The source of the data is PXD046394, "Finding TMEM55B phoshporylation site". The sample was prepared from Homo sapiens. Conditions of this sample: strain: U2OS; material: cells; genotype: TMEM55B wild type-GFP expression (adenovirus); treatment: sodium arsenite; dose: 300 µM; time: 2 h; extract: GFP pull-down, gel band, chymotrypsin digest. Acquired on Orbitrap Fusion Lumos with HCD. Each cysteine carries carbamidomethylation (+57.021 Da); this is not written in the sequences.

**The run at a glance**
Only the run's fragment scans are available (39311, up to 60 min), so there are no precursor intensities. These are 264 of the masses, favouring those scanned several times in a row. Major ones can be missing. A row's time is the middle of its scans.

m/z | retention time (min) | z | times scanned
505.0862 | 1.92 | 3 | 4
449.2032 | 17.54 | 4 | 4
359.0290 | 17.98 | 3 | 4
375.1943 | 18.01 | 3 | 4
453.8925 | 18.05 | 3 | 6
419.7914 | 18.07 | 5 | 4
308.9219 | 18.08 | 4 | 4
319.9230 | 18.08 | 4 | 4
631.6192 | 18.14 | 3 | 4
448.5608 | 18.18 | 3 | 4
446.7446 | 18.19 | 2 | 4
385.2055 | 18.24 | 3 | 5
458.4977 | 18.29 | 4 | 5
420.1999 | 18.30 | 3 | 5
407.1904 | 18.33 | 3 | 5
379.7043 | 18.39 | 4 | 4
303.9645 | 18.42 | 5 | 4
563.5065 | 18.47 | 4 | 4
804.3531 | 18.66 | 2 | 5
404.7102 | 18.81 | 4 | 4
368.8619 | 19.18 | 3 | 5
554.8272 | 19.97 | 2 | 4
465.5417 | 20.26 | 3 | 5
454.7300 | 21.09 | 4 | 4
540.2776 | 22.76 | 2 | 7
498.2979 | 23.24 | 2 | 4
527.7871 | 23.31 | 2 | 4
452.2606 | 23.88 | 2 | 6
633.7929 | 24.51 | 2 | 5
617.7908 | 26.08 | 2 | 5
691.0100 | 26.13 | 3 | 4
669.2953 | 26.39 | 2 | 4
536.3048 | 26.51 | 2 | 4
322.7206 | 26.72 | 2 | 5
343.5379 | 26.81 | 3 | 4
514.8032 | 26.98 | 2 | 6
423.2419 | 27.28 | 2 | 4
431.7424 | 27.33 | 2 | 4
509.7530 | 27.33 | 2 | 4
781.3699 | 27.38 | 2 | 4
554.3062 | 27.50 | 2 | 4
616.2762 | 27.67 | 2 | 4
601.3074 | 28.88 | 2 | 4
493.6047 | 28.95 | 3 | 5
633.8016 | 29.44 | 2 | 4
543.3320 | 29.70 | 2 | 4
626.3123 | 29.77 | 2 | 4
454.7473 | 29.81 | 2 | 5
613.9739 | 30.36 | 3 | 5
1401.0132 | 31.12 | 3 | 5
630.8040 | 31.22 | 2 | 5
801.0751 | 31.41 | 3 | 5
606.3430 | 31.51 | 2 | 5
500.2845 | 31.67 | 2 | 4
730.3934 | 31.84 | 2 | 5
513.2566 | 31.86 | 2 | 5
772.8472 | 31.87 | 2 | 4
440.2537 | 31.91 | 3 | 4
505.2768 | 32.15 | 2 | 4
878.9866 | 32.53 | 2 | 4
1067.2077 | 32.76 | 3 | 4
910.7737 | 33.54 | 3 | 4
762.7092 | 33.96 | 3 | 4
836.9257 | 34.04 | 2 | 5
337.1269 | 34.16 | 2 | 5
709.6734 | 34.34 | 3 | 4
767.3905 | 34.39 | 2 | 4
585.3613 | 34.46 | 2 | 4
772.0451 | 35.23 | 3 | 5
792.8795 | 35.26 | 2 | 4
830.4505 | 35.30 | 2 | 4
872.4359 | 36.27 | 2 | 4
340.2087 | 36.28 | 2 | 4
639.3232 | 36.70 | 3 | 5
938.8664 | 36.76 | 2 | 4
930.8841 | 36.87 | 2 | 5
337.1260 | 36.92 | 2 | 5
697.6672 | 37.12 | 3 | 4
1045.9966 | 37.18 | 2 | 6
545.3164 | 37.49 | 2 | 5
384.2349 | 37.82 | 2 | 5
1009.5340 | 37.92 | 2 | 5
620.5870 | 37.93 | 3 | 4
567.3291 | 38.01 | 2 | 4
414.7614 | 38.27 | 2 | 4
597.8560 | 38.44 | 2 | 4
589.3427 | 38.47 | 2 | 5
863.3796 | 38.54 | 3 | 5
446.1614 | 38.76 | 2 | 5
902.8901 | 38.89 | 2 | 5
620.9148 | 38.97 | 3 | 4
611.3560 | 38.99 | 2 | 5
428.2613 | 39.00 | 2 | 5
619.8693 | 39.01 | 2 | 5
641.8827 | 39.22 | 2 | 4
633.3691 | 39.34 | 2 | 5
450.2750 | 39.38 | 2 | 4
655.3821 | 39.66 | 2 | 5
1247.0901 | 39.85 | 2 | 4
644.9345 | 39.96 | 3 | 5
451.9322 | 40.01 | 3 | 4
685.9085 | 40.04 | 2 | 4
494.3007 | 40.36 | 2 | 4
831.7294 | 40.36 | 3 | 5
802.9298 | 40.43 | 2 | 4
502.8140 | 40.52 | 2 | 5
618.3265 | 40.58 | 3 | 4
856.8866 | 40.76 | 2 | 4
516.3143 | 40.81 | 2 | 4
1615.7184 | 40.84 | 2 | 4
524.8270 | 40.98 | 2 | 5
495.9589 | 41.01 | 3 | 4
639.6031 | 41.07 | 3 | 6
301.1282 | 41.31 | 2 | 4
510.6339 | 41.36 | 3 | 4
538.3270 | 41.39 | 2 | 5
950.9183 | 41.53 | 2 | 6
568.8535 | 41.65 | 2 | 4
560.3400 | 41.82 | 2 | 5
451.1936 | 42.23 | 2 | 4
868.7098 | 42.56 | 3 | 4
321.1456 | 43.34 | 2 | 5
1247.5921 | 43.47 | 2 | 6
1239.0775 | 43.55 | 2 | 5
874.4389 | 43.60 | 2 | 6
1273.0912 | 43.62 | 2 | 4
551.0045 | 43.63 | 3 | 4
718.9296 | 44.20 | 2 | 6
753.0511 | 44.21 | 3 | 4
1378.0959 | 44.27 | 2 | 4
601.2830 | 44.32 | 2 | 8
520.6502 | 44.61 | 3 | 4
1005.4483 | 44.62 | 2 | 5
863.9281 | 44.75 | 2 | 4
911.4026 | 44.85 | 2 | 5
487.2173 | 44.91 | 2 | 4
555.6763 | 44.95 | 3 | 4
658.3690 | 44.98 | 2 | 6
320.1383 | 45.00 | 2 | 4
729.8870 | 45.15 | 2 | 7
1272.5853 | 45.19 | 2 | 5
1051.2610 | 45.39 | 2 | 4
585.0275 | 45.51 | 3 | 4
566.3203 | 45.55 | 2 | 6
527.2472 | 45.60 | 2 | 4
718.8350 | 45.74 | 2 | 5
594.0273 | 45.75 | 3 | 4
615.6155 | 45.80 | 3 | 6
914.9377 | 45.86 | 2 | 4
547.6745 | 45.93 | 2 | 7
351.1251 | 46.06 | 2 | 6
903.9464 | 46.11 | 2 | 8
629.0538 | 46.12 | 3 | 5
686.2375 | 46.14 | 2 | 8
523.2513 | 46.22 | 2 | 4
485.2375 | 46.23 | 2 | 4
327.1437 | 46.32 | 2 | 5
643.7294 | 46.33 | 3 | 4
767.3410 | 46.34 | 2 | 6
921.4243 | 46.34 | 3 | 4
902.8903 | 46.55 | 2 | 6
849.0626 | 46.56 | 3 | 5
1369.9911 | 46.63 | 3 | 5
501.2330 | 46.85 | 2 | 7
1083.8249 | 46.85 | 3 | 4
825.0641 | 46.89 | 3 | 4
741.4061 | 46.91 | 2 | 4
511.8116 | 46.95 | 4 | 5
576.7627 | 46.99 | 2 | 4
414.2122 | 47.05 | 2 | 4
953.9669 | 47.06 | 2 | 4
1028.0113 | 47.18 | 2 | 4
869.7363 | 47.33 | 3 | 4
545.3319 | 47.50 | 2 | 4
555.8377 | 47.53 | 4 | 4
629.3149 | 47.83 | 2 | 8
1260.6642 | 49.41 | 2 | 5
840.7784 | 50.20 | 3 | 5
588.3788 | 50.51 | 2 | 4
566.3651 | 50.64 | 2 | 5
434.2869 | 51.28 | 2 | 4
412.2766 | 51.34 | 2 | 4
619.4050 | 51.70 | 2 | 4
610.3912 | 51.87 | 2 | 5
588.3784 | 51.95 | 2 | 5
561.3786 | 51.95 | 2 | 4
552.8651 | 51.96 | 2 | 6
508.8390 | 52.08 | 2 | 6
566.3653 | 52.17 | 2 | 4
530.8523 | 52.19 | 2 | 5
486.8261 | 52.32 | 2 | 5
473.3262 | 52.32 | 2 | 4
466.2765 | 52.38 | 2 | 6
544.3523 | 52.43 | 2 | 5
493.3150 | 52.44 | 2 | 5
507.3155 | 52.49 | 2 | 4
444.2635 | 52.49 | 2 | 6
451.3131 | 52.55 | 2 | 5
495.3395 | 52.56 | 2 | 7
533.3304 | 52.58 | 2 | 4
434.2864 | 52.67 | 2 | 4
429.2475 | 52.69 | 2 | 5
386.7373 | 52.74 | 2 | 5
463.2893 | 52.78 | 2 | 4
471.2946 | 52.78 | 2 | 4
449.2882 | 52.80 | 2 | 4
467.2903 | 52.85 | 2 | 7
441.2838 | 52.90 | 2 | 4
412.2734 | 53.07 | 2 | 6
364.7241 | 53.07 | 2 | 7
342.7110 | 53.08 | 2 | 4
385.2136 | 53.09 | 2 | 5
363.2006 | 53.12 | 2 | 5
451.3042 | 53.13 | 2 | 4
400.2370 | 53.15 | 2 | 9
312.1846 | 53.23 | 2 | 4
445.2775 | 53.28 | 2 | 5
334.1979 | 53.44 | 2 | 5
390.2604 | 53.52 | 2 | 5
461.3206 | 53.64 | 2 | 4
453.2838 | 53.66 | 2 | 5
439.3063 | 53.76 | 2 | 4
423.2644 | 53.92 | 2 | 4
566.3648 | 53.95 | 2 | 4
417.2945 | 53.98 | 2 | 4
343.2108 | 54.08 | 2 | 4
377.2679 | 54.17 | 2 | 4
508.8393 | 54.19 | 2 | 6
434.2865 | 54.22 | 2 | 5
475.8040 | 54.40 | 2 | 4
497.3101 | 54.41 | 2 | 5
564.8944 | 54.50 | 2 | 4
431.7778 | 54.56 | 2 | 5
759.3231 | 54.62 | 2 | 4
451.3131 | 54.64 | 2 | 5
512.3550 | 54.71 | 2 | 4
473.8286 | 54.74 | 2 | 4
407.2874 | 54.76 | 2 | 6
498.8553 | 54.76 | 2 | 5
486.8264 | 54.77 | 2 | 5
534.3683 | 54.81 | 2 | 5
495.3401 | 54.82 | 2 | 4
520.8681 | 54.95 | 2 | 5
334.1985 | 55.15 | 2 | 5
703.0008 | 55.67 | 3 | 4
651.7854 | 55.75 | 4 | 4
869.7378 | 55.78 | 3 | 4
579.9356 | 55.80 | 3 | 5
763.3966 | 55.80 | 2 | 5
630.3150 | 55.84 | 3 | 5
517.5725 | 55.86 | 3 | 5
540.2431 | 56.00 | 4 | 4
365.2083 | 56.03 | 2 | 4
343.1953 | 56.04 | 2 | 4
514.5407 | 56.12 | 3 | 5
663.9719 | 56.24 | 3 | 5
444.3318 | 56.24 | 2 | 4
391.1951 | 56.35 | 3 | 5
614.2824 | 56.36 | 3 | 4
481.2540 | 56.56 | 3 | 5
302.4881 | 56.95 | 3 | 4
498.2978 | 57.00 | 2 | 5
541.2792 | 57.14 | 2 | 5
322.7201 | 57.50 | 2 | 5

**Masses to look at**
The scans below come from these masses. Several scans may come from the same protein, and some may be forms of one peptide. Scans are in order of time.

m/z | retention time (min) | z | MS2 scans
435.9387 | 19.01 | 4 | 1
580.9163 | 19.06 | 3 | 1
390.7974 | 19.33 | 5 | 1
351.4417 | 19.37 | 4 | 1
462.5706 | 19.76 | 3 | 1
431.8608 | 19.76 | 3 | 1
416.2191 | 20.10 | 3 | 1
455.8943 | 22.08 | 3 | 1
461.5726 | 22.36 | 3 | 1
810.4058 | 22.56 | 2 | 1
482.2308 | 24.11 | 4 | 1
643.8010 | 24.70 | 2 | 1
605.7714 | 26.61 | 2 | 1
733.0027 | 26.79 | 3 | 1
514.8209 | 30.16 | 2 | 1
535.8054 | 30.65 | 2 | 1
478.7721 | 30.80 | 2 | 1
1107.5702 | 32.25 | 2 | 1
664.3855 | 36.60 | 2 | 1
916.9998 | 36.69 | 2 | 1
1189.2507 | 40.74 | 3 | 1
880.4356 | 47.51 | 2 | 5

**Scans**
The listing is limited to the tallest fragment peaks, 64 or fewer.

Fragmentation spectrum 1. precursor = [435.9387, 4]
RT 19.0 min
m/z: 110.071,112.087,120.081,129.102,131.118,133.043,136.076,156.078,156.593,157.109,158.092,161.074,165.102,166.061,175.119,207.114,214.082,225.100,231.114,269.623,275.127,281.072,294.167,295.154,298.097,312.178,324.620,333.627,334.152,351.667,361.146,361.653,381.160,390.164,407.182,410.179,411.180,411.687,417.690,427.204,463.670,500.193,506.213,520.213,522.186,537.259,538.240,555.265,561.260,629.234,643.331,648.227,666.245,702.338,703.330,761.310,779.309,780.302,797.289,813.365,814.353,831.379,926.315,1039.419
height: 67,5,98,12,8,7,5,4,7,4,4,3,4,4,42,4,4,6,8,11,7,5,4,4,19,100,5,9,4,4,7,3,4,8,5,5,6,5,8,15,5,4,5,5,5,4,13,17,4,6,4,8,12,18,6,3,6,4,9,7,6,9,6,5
Top hit: ICHHSSGMEFQDHR - near certain
Peaks accounted for: {"175.119": "y1", "312.178": "y2", "156.593": "y2++", "427.204": "y3", "555.265": "y4", "702.338": "y5", "351.667": "y5++", "831.379": "y6", "411.180": "b3", "361.653": "b6++", "390.164": "b7++", "1039.419": "b9", "520.213": "b9++", "157.109": "y1-H2O", "158.092": "y1-NH3", "294.167": "y2-H2O", "295.154": "y2-NH3", "410.179": "y3-NH3", "537.259": "y4-H2O", "538.240": "y4-NH3", "269.623": "y4-NH3++", "813.365": "y6-H2O", "814.353": "y6-NH3", "407.182": "y6-H2O++", "761.310": "b7-H2O", "381.160": "b7-H2O++", "225.100": "int. HS", "275.127": "int. HH", "298.097": "int. CH", "522.186": "int. CHHS", "110.071": "imm H", "112.087": "imm R-NH3", "120.081": "imm F", "133.043": "imm C(cam)"}

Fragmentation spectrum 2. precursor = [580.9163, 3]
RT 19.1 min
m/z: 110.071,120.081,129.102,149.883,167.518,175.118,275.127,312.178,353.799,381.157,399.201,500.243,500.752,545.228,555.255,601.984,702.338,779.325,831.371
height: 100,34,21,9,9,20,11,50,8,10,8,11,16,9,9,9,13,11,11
The same neutral mass as scan 1, at another charge and at about the same time. Recurring here: scan 1's y1, y2, y4, y5 and y6.
Top hit: ICHHSSGMEFQDHR - very likely
Peaks accounted for: {"175.118": "y1", "312.178": "y2", "555.255": "y4", "702.338": "y5", "831.371": "y6", "779.325": "b7", "545.228": "y9-NH3++", "381.157": "b7-H2O++", "275.127": "int. HH", "110.071": "imm H", "120.081": "imm F"}

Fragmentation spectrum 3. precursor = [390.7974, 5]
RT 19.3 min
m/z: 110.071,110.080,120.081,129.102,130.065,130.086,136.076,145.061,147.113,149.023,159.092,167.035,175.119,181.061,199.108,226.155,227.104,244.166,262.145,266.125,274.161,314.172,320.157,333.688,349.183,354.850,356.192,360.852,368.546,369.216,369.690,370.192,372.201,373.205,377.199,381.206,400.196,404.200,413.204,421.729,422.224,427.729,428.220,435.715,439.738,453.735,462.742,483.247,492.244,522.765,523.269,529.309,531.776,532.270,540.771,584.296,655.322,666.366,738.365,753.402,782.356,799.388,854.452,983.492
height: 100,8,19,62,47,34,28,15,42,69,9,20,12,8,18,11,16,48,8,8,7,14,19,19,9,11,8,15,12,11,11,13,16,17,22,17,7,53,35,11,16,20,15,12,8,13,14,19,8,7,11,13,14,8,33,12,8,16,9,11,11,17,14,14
Top hit: SQRPWSGAPETSHRPEK - near certain
Peaks accounted for: {"147.113": "y1", "373.205": "y3", "529.309": "y4", "666.366": "y5", "333.688": "y5++", "753.402": "y6", "377.199": "y6++", "854.452": "y7", "427.729": "y7++", "983.492": "y8", "492.244": "y8++", "540.771": "y9++", "360.852": "y9+++", "372.201": "b3", "655.322": "b5", "799.388": "b7", "400.196": "b7++", "435.715": "b8++", "129.102": "y1-H2O", "130.086": "y1-NH3", "483.247": "y8-H2O++", "531.776": "y9-H2O++", "532.270": "y9-NH3++", "782.356": "b7-NH3", "145.061": "int. SG", "199.108": "int. PE-CO", "227.104": "int. PE", "110.071": "imm H", "159.092": "imm W"}

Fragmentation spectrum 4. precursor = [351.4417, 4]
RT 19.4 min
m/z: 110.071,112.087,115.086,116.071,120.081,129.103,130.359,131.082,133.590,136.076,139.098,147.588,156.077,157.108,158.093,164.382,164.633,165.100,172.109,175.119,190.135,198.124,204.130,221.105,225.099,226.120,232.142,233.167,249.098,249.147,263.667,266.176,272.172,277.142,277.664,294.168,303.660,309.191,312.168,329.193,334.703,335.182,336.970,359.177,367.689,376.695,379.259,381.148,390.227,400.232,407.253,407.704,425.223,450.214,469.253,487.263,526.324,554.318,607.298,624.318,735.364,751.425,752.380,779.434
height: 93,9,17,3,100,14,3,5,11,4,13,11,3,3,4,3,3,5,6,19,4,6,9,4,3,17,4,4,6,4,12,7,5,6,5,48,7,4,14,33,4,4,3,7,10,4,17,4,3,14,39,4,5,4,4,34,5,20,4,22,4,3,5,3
Top hit: RHLFPQHSAPGR - near certain
Peaks accounted for: {"175.119": "y1", "232.142": "y2", "329.193": "y3", "165.100": "y3++", "400.232": "y4", "487.263": "y5", "624.318": "y6", "752.380": "y7", "376.695": "y7++", "425.223": "y8++", "294.168": "b2", "147.588": "b2++", "407.253": "b3", "204.130": "b3++", "554.318": "b4", "277.664": "b4++", "779.434": "b6", "335.182": "b8+++", "157.108": "y1-H2O", "158.093": "y1-NH3", "312.168": "y3-NH3", "469.253": "y5-H2O", "607.298": "y6-NH3", "303.660": "y6-H2O++", "735.364": "y7-NH3", "367.689": "y7-H2O++", "277.142": "b2-NH3", "390.227": "b3-NH3", "266.176": "a2", "379.259": "a3", "526.324": "a4", "198.124": "int. PQ-CO", "225.099": "int. HS", "226.120": "int. PQ", "450.214": "int. PQHS", "110.071": "imm H", "112.087": "imm R-NH3", "120.081": "imm F"}

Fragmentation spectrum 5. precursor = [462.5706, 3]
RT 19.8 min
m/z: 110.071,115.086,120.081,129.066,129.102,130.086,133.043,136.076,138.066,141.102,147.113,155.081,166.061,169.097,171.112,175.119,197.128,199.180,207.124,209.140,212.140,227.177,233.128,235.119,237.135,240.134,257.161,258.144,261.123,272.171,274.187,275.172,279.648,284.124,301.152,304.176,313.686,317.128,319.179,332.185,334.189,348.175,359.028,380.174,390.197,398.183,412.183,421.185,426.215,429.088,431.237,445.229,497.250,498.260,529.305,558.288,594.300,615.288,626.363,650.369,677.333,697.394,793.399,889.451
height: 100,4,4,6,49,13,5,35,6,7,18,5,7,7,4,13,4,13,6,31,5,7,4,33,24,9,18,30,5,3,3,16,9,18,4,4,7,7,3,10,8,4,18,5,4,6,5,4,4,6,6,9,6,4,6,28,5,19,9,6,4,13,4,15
Top hit: YPHVPPHPADQK - near certain
Peaks accounted for: {"147.113": "y1", "275.172": "y2", "390.197": "y3", "558.288": "y5", "279.648": "y5++", "348.175": "y6++", "889.451": "y8", "445.229": "y8++", "261.123": "b2", "398.183": "b3", "497.250": "b4", "594.300": "b5", "129.102": "y1-H2O", "130.086": "y1-NH3", "257.161": "y2-H2O", "258.144": "y2-NH3", "677.333": "y6-H2O", "380.174": "b3-H2O", "233.128": "a2", "141.102": "int. PA-CO", "169.097": "int. PA", "197.128": "int. VP", "207.124": "int. PH-CO", "209.140": "int. HV-CO", "235.119": "int. PH", "237.135": "int. HV", "284.124": "int. PAD", "334.189": "int. PHV", "412.183": "int. PADQ", "421.185": "int. HPAD", "431.237": "int. PHVP", "615.288": "int. PPHPAD", "110.071": "imm H", "136.076": "imm Y"}

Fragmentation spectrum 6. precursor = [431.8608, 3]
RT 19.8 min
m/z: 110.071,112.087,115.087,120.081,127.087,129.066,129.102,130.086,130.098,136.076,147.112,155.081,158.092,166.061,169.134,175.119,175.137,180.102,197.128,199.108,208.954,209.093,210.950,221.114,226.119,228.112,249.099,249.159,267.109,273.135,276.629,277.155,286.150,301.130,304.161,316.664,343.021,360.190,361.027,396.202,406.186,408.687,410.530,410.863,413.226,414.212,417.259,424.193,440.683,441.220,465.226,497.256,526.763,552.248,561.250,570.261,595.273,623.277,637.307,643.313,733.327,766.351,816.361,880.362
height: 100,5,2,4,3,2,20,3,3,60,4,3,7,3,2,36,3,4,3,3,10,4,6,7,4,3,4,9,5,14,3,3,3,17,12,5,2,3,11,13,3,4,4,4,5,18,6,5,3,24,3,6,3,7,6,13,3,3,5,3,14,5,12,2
Top hit: HYLM[+15.9949]YEHER - near certain
Peaks accounted for: {"175.119": "y1", "304.161": "y2", "441.220": "y3", "221.114": "y3++", "570.261": "y4", "733.327": "y5", "880.362": "y6", "440.683": "y6++", "301.130": "b2", "414.212": "b3", "561.250": "b4", "158.092": "y1-NH3", "286.150": "y2-H2O", "424.193": "y3-NH3", "552.248": "y4-H2O", "276.629": "y4-H2O++", "816.361": "y6-CH4SO", "408.687": "y6-CH4SO++", "396.202": "b3-H2O", "273.135": "a2", "410.530": "parent-CH4SO+++", "249.099": "int. EH-H2O", "249.159": "int. YL-CO", "267.109": "int. EH", "277.155": "int. YL", "110.071": "imm H", "112.087": "imm R-NH3", "136.076": "imm Y", "410.863": "parent-CH4SO+++ 13C"}

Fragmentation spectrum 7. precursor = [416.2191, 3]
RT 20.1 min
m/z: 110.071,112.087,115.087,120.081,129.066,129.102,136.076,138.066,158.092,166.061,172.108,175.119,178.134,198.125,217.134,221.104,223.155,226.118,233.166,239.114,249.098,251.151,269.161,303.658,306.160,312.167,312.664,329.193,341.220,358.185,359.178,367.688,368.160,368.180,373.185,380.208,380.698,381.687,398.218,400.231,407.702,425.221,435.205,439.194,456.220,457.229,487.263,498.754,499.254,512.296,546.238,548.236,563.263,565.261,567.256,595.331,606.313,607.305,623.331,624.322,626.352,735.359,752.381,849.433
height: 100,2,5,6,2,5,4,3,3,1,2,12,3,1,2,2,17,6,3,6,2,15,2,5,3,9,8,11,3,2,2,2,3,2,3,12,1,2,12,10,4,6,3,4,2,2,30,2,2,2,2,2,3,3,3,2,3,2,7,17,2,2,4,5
Relative to scan 4, this peptide measures about 156.10 Da lighter. Shared peaks include scan 4's y1, y3, y4, y5, y6, y7 and y8++. Shifted by that mass: scan 4's b3 to 251.151 (b2 here), b4 to 398.218 (b3 here), b6 to 623.331 (b5 here).
Top hit: HLFPQHSAPGR - near certain
Peaks accounted for: {"175.119": "y1", "329.193": "y3", "400.231": "y4", "487.263": "y5", "624.322": "y6", "312.664": "y6++", "752.381": "y7", "849.433": "y8", "425.221": "y8++", "498.754": "y9++", "251.151": "b2", "398.218": "b3", "623.331": "b5", "312.167": "b5++", "380.698": "b6++", "158.092": "y1-NH3", "735.359": "y7-NH3", "367.688": "y7-H2O++", "368.180": "y7-NH3++", "380.208": "b3-H2O", "303.658": "b5-NH3++", "499.254": "b9-H2O++", "223.155": "a2", "595.331": "a5", "198.125": "int. PQ-CO", "226.118": "int. PQ", "373.185": "int. FPQ", "110.071": "imm H", "112.087": "imm R-NH3", "120.081": "imm F"}

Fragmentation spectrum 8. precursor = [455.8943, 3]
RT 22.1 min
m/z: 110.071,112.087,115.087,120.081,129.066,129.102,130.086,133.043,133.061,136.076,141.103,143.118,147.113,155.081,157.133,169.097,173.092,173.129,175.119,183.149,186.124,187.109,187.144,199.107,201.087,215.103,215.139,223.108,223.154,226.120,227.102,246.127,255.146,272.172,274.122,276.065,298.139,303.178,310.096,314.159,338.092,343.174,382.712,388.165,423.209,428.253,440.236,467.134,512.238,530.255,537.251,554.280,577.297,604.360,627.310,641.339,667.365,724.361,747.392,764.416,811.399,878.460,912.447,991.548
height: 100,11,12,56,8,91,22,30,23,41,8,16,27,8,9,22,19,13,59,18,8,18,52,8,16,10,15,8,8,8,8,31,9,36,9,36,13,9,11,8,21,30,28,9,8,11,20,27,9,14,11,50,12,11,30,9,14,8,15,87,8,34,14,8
Top hit: VDCLNPINHQR - near certain
Peaks accounted for: {"175.119": "y1", "303.178": "y2", "440.236": "y3", "554.280": "y4", "667.365": "y5", "764.416": "y6", "382.712": "y6++", "878.460": "y7", "991.548": "y8", "215.103": "b2", "423.209": "y3-NH3", "537.251": "y4-NH3", "747.392": "y6-NH3", "187.109": "a2", "388.165": "int. CLN", "110.071": "imm H", "112.087": "imm R-NH3", "133.043": "imm C(cam)"}

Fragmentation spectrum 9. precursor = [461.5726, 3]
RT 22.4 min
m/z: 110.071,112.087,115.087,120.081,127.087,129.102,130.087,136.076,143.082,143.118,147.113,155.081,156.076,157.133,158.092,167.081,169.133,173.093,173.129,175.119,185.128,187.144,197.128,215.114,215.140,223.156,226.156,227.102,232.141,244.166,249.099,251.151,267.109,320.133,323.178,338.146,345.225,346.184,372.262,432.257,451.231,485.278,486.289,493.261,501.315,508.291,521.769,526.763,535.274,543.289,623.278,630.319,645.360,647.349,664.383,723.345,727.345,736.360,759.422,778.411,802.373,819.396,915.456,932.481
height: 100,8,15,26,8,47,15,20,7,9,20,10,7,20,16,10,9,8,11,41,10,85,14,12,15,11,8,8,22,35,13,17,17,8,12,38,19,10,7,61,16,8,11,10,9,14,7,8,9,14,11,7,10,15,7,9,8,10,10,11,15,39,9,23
Top hit: IAEHLGDSQSLGR - near certain
Peaks accounted for: {"175.119": "y1", "232.141": "y2", "345.225": "y3", "432.257": "y4", "647.349": "y6", "819.396": "y8", "932.481": "y9", "535.274": "y10++", "185.128": "b2", "451.231": "b4", "736.360": "b7", "158.092": "y1-NH3", "215.114": "y2-NH3", "543.289": "y5-NH3", "630.319": "y6-NH3", "802.373": "y8-NH3", "915.456": "y9-NH3", "526.763": "y10-NH3++", "157.133": "a2", "223.156": "int. HL-CO", "249.099": "int. EH-H2O", "251.151": "int. HL", "267.109": "int. EH", "338.146": "int. AEH", "110.071": "imm H", "112.087": "imm R-NH3"}

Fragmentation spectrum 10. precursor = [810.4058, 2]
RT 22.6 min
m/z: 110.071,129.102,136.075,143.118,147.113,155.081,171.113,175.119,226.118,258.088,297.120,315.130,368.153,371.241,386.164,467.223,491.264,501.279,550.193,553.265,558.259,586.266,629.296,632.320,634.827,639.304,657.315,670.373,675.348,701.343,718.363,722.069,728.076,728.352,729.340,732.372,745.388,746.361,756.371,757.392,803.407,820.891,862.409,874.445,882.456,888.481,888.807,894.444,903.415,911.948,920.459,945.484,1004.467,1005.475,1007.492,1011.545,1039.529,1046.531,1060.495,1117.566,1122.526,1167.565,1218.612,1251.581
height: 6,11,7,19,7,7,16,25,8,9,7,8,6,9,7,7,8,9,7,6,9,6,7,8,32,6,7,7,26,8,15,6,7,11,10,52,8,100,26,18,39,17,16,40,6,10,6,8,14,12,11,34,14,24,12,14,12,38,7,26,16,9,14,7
Top hit: VASGSTATAAAGPSCALK - near certain
Peaks accounted for: {"147.113": "y1", "491.264": "y4", "675.348": "y6", "732.372": "y7", "803.407": "y8", "874.445": "y9", "945.484": "y10", "1046.531": "y11", "1117.566": "y12", "1218.612": "y13", "171.113": "b2", "746.361": "b9", "129.102": "y1-H2O", "657.315": "b8-H2O", "728.352": "b9-H2O", "143.118": "a2", "155.081": "int. GP", "226.118": "int. AGP"}

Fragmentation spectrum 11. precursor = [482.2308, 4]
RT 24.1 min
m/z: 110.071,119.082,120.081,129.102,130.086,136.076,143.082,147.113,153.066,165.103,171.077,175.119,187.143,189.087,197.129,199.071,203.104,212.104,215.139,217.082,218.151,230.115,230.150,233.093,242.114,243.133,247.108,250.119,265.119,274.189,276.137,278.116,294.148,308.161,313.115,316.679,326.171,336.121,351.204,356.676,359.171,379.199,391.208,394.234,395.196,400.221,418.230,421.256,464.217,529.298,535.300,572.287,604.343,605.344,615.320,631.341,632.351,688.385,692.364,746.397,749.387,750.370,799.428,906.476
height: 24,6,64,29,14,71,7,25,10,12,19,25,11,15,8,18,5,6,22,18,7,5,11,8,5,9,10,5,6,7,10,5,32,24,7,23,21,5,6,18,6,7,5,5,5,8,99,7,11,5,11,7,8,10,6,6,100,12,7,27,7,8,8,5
Top hit: [+42.0106]-GPPGPALPATMNNSSSETR - toss-up
Peaks accounted for: {"175.119": "y1", "203.104": "y3++", "294.148": "b3", "632.351": "b7", "276.137": "b3-H2O", "604.343": "a7"}

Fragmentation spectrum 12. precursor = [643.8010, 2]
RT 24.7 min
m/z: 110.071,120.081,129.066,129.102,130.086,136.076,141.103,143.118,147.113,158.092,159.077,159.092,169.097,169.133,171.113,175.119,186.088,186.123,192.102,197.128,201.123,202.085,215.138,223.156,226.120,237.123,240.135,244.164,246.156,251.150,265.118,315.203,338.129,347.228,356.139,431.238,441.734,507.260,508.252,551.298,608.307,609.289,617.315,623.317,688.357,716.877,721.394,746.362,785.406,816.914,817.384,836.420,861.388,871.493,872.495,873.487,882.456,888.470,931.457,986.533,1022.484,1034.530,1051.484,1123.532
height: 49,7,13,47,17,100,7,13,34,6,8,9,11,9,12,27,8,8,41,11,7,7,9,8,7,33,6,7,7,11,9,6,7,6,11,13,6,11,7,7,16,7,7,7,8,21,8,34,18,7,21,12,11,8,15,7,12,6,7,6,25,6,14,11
Top hit: YTGEDLTCTVK - near certain
Peaks accounted for: {"147.113": "y1", "347.228": "y3", "507.260": "y4", "608.307": "y5", "721.394": "y6", "836.420": "y7", "1022.484": "y9", "1123.532": "y10", "265.118": "b2", "129.102": "y1-H2O", "130.086": "y1-NH3", "237.123": "a2", "136.076": "imm Y"}

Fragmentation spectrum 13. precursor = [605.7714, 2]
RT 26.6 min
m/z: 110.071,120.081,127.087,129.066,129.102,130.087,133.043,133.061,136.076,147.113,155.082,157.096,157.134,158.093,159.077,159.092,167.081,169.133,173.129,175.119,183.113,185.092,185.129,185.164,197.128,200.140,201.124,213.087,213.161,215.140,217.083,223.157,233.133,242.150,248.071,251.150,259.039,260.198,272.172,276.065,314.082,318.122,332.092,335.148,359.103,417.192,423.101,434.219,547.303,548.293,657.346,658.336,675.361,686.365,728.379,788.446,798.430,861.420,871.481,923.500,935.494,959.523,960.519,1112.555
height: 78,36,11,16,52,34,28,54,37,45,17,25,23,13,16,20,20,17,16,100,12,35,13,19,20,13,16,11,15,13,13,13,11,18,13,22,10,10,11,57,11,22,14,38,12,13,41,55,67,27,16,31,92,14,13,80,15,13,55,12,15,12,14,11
Top hit: DCM[+15.9949]LQIVCR - near certain
Peaks accounted for: {"175.119": "y1", "335.148": "y2", "434.219": "y3", "547.303": "y4", "675.361": "y5", "788.446": "y6", "276.065": "b2", "423.101": "b3", "158.093": "y1-NH3", "318.122": "y2-NH3", "417.192": "y3-NH3", "658.336": "y5-NH3", "871.481": "y7-CH4SO", "359.103": "b3-CH4SO", "248.071": "a2", "133.043": "imm C(cam)"}

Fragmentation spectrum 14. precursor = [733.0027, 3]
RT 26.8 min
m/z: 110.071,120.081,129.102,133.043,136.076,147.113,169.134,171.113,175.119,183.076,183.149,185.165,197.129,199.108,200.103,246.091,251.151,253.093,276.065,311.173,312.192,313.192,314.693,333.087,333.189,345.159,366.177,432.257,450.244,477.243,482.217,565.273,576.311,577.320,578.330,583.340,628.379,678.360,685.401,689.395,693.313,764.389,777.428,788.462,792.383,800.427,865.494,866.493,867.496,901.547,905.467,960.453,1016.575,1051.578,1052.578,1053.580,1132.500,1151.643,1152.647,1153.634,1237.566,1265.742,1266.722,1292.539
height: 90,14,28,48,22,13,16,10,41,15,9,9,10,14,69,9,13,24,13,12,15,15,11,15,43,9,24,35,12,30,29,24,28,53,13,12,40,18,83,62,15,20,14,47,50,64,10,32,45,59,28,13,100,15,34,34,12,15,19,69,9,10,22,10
Top hit: NMVHPNVICDGCN[+0.9840]GPVVGTR - near certain
Peaks accounted for: {"175.119": "y1", "333.189": "y3", "432.257": "y4", "628.379": "y6", "314.693": "y6++", "685.401": "y7", "800.427": "y8", "960.453": "y9", "1132.500": "y11", "1292.539": "y12", "246.091": "b2", "345.159": "b3", "482.217": "b4", "693.313": "b6", "792.383": "b7", "905.467": "b8", "764.389": "a7", "311.173": "int. PNV", "333.087": "int. CDG", "110.071": "imm H", "133.043": "imm C(cam)"}

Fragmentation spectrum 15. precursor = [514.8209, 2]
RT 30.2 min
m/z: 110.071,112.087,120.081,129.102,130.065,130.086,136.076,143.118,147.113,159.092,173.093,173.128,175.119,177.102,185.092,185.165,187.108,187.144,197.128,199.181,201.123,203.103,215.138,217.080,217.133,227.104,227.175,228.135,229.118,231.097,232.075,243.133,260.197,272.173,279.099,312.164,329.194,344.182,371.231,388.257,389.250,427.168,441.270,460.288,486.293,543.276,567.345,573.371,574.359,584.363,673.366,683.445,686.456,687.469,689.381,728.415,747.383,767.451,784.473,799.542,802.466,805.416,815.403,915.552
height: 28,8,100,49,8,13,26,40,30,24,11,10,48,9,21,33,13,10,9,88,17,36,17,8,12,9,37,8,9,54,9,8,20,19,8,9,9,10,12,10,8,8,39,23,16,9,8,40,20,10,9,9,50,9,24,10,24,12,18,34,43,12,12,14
Top hit: ILLDSVQLK - near certain
Peaks accounted for: {"147.113": "y1", "260.197": "y2", "388.257": "y3", "574.359": "y5", "689.381": "y6", "802.466": "y7", "915.552": "y8", "227.175": "b2", "129.102": "y1-H2O", "130.086": "y1-NH3", "371.231": "y3-NH3", "199.181": "a2"}

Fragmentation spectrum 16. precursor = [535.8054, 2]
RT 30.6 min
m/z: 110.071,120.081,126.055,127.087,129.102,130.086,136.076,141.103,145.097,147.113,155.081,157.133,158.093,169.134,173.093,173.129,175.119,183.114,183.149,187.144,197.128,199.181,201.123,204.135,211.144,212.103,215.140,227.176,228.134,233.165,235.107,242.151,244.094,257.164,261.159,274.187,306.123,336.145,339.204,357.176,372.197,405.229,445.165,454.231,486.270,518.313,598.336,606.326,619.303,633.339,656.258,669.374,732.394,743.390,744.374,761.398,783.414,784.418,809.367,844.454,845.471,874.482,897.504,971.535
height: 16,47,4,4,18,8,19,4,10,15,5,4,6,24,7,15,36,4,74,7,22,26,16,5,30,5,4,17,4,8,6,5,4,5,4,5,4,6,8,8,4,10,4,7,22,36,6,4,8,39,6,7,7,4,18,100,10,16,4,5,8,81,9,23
Top hit: VPLQDLMVR - near certain
Peaks accounted for: {"175.119": "y1", "274.187": "y2", "405.229": "y3", "518.313": "y4", "633.339": "y5", "761.398": "y6", "874.482": "y7", "971.535": "y8", "486.270": "y8++", "197.128": "b2", "158.093": "y1-NH3", "257.164": "y2-NH3", "743.390": "y6-H2O", "744.374": "y6-NH3", "372.197": "y6-H2O++", "169.134": "a2", "183.149": "int. PL-CO", "211.144": "int. PL", "242.151": "int. LQ", "244.094": "int. QD", "339.204": "int. PLQ", "357.176": "int. LQD", "454.231": "int. PLQD"}

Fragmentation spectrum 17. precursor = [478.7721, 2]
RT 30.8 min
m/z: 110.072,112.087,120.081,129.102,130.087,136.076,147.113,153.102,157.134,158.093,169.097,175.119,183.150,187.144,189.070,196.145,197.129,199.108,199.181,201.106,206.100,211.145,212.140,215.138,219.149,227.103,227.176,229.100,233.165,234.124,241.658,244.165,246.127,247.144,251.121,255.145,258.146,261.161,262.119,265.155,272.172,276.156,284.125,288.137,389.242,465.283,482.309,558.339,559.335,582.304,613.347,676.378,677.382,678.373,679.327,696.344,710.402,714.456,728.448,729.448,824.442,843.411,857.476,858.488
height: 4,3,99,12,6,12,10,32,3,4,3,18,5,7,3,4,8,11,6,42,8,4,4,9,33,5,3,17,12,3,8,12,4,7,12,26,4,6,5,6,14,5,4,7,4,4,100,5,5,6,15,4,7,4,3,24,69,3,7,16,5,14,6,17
Top hit: VFPMPLPR - near certain
Peaks accounted for: {"175.119": "y1", "272.172": "y2", "482.309": "y4", "241.658": "y4++", "613.347": "y5", "710.402": "y6", "857.476": "y7", "247.144": "b2", "158.093": "y1-NH3", "255.145": "y2-NH3", "465.283": "y4-NH3", "219.149": "a2", "183.150": "int. PL-CO", "201.106": "int. PM-CO", "211.145": "int. PL", "229.100": "int. PM", "112.087": "imm R-NH3", "120.081": "imm F"}

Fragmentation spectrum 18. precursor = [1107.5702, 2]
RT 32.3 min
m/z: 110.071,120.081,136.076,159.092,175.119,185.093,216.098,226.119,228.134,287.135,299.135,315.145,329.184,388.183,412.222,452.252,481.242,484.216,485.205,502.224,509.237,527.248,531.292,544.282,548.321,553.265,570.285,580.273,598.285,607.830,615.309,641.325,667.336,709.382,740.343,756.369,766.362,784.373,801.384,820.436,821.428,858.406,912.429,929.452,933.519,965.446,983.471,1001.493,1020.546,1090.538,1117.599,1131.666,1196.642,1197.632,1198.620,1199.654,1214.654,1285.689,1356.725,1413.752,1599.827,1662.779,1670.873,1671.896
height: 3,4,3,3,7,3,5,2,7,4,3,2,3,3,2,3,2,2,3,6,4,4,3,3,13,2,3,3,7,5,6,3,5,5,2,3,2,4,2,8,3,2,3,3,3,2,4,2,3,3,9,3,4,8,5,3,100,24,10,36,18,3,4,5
Top hit: LNTTNAWGAAPPSLGSQPLYR - near certain
Peaks accounted for: {"175.119": "y1", "548.321": "y4", "820.436": "y7", "933.519": "y8", "1020.546": "y9", "1117.599": "y10", "1214.654": "y11", "607.830": "y11++", "1285.689": "y12", "1356.725": "y13", "1413.752": "y14", "1599.827": "y15", "1670.873": "y16", "228.134": "b2", "329.184": "b3", "544.282": "b5", "615.309": "b6", "801.384": "b7", "858.406": "b8", "929.452": "b9", "531.292": "y4-NH3", "1196.642": "y11-H2O", "1197.632": "y11-NH3", "412.222": "b4-H2O", "527.248": "b5-NH3", "598.285": "b6-NH3", "784.373": "b7-NH3", "912.429": "b9-NH3", "983.471": "b10-NH3", "185.093": "int. PS", "216.098": "int. NT", "226.119": "int. QP", "287.135": "int. TNA", "315.145": "int. AWG", "388.183": "int. TTNA", "452.252": "int. PPSLG", "570.285": "int. PSLGSQ", "136.076": "imm Y", "159.092": "imm W"}

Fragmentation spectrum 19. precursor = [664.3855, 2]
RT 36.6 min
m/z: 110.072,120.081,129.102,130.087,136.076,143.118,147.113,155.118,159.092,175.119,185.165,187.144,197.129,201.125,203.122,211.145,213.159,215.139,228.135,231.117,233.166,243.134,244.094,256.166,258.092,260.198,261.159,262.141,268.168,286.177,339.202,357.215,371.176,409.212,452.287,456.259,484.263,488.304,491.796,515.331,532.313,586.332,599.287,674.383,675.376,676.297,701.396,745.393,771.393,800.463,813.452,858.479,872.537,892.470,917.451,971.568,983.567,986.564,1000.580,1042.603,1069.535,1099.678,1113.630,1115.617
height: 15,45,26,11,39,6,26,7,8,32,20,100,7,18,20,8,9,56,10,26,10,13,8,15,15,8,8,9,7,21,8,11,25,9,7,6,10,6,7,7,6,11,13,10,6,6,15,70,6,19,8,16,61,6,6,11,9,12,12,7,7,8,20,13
Top hit: TIAALLPCLLDK - near certain
Peaks accounted for: {"147.113": "y1", "262.141": "y2", "488.304": "y4", "745.393": "y6", "858.479": "y7", "971.568": "y8", "1042.603": "y9", "1113.630": "y10", "215.139": "b2", "286.177": "b3", "357.215": "b4", "129.102": "y1-H2O", "130.087": "y1-NH3", "197.129": "b2-H2O", "268.168": "b3-H2O", "339.202": "b4-H2O", "452.287": "b5-H2O", "187.144": "a2", "256.166": "int. IAA", "371.176": "int. LPC", "484.263": "int. LLPC", "599.287": "int. PCLLD"}

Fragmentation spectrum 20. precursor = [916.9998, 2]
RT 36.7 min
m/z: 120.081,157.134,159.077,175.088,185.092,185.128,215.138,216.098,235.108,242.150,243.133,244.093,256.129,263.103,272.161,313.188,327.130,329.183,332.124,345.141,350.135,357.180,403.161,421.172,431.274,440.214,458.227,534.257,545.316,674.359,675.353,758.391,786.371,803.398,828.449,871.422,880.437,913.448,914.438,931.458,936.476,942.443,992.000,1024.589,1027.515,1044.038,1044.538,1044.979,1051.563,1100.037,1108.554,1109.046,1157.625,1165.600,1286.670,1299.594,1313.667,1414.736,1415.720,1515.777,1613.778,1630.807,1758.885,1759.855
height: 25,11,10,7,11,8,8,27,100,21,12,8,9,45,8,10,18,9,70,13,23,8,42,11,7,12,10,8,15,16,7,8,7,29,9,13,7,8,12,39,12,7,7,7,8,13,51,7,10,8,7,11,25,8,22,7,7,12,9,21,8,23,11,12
Top hit: unknown

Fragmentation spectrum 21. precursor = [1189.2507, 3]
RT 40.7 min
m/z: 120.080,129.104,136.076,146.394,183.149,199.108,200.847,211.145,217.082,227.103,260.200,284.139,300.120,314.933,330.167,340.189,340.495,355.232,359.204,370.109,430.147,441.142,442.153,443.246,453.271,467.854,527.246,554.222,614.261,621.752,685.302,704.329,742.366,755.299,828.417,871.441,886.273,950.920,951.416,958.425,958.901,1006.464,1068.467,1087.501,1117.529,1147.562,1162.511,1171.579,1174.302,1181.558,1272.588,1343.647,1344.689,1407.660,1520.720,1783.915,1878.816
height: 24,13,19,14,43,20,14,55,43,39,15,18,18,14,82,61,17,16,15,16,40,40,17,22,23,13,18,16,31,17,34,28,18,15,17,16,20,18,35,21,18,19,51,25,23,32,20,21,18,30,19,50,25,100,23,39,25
Top hit: SELLFPSDVQTLSTGEPLELPELGCVEM[+15.9949]TDLK via the M+2 peak - very likely
Peaks accounted for: {"260.200": "y2", "1068.467": "y9", "1181.558": "y10", "1407.660": "y12", "704.329": "y12++", "1520.720": "y13", "1117.529": "y20++", "217.082": "b2", "330.167": "b3", "443.246": "b4", "129.104": "y1-H2O", "1343.647": "y12-CH4SO", "300.120": "int. PSD", "340.189": "int. EPL", "453.271": "int. PLEL", "527.246": "int. PSDVQ", "120.080": "imm F"}

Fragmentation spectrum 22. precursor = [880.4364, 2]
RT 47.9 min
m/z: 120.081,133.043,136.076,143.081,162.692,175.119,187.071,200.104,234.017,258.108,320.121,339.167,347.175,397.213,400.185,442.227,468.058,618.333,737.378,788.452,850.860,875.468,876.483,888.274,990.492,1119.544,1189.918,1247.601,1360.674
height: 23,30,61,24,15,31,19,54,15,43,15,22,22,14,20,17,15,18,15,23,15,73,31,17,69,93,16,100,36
Top hit: AAAGELQEDSGLCVLAR - near certain
Peaks accounted for: {"175.119": "y1", "618.333": "y5", "788.452": "y7", "875.468": "y8", "990.492": "y9", "1119.544": "y10", "1247.601": "y11", "1360.674": "y12", "143.081": "b2", "400.185": "b5", "187.071": "int. GE", "200.104": "int. AAG", "258.108": "int. QE", "133.043": "imm C(cam)"}

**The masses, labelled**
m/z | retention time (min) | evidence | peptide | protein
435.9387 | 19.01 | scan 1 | ICHHSSGMEFQDHR | PIKFYVE
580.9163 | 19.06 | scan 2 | ICHHSSGMEFQDHR | PIKFYVE
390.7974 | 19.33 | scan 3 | SQRPWSGAPETSHRPEK | ARAP1
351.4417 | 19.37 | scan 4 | RHLFPQHSAPGR | DTX2
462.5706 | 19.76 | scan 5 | YPHVPPHPADQK | PIKFYVE
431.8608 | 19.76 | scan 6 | HYLM[+15.9949]YEHER | PIKFYVE
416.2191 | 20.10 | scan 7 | HLFPQHSAPGR | DTX2
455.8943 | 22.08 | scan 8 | VDCLNPINHQR | PIKFYVE
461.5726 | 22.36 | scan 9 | IAEHLGDSQSLGR | PIKFYVE
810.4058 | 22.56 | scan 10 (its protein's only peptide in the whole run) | VASGSTATAAAGPSCALK | ID1 (rests on one peptide)
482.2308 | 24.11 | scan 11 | [+42.0106]-GPPGPALPATMNNSSSETR (uncertain) | NCAPH, if the peptide is right
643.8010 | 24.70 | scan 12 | YTGEDLTCTVK | FNDC3B
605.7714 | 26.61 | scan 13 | DCM[+15.9949]LQIVCR | PLEKHB2
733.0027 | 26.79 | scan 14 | NMVHPNVICDGCN[+0.9840]GPVVGTR | SQSTM1
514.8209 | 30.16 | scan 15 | ILLDSVQLK | PIKFYVE
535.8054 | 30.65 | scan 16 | VPLQDLMVR | DNPEP
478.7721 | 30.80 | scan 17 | VFPMPLPR | NCAPH
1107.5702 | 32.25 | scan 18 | LNTTNAWGAAPPSLGSQPLYR | DTX2
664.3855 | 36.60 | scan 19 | TIAALLPCLLDK | ECPAS
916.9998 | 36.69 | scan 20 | unassigned | -
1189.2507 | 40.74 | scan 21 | SELLFPSDVQTLSTGEPLELPELGCVEM[+15.9949]TDLK via the M+2 peak | NCAPH
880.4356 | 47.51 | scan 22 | AAAGELQEDSGLCVLAR | EFHD2

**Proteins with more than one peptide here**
- Scans 1, 2, 5, 6, 8, 9 and 15: 6 peptides of 1-phosphatidylinositol 3-phosphate 5-kinase (PIKFYVE, Q9Y2I7). These scans cover residues 348-356, 362-375, 534-545, 1138-1150, 1207-1217 and 1649-1657 of its 2098 residues.
- Scans 4, 7 and 18: 3 peptides of Probable E3 ubiquitin-protein ligase DTX2 (DTX2, Q86UW9). These scans cover residues 97-108 and 261-281 of its 622 residues.
- Scans 17 and 21: 2 peptides of Condensin complex subunit 2 (NCAPH, Q15003). These scans cover residues 33-40 and 272-303 of its 741 residues. Scan 11 may belong here too.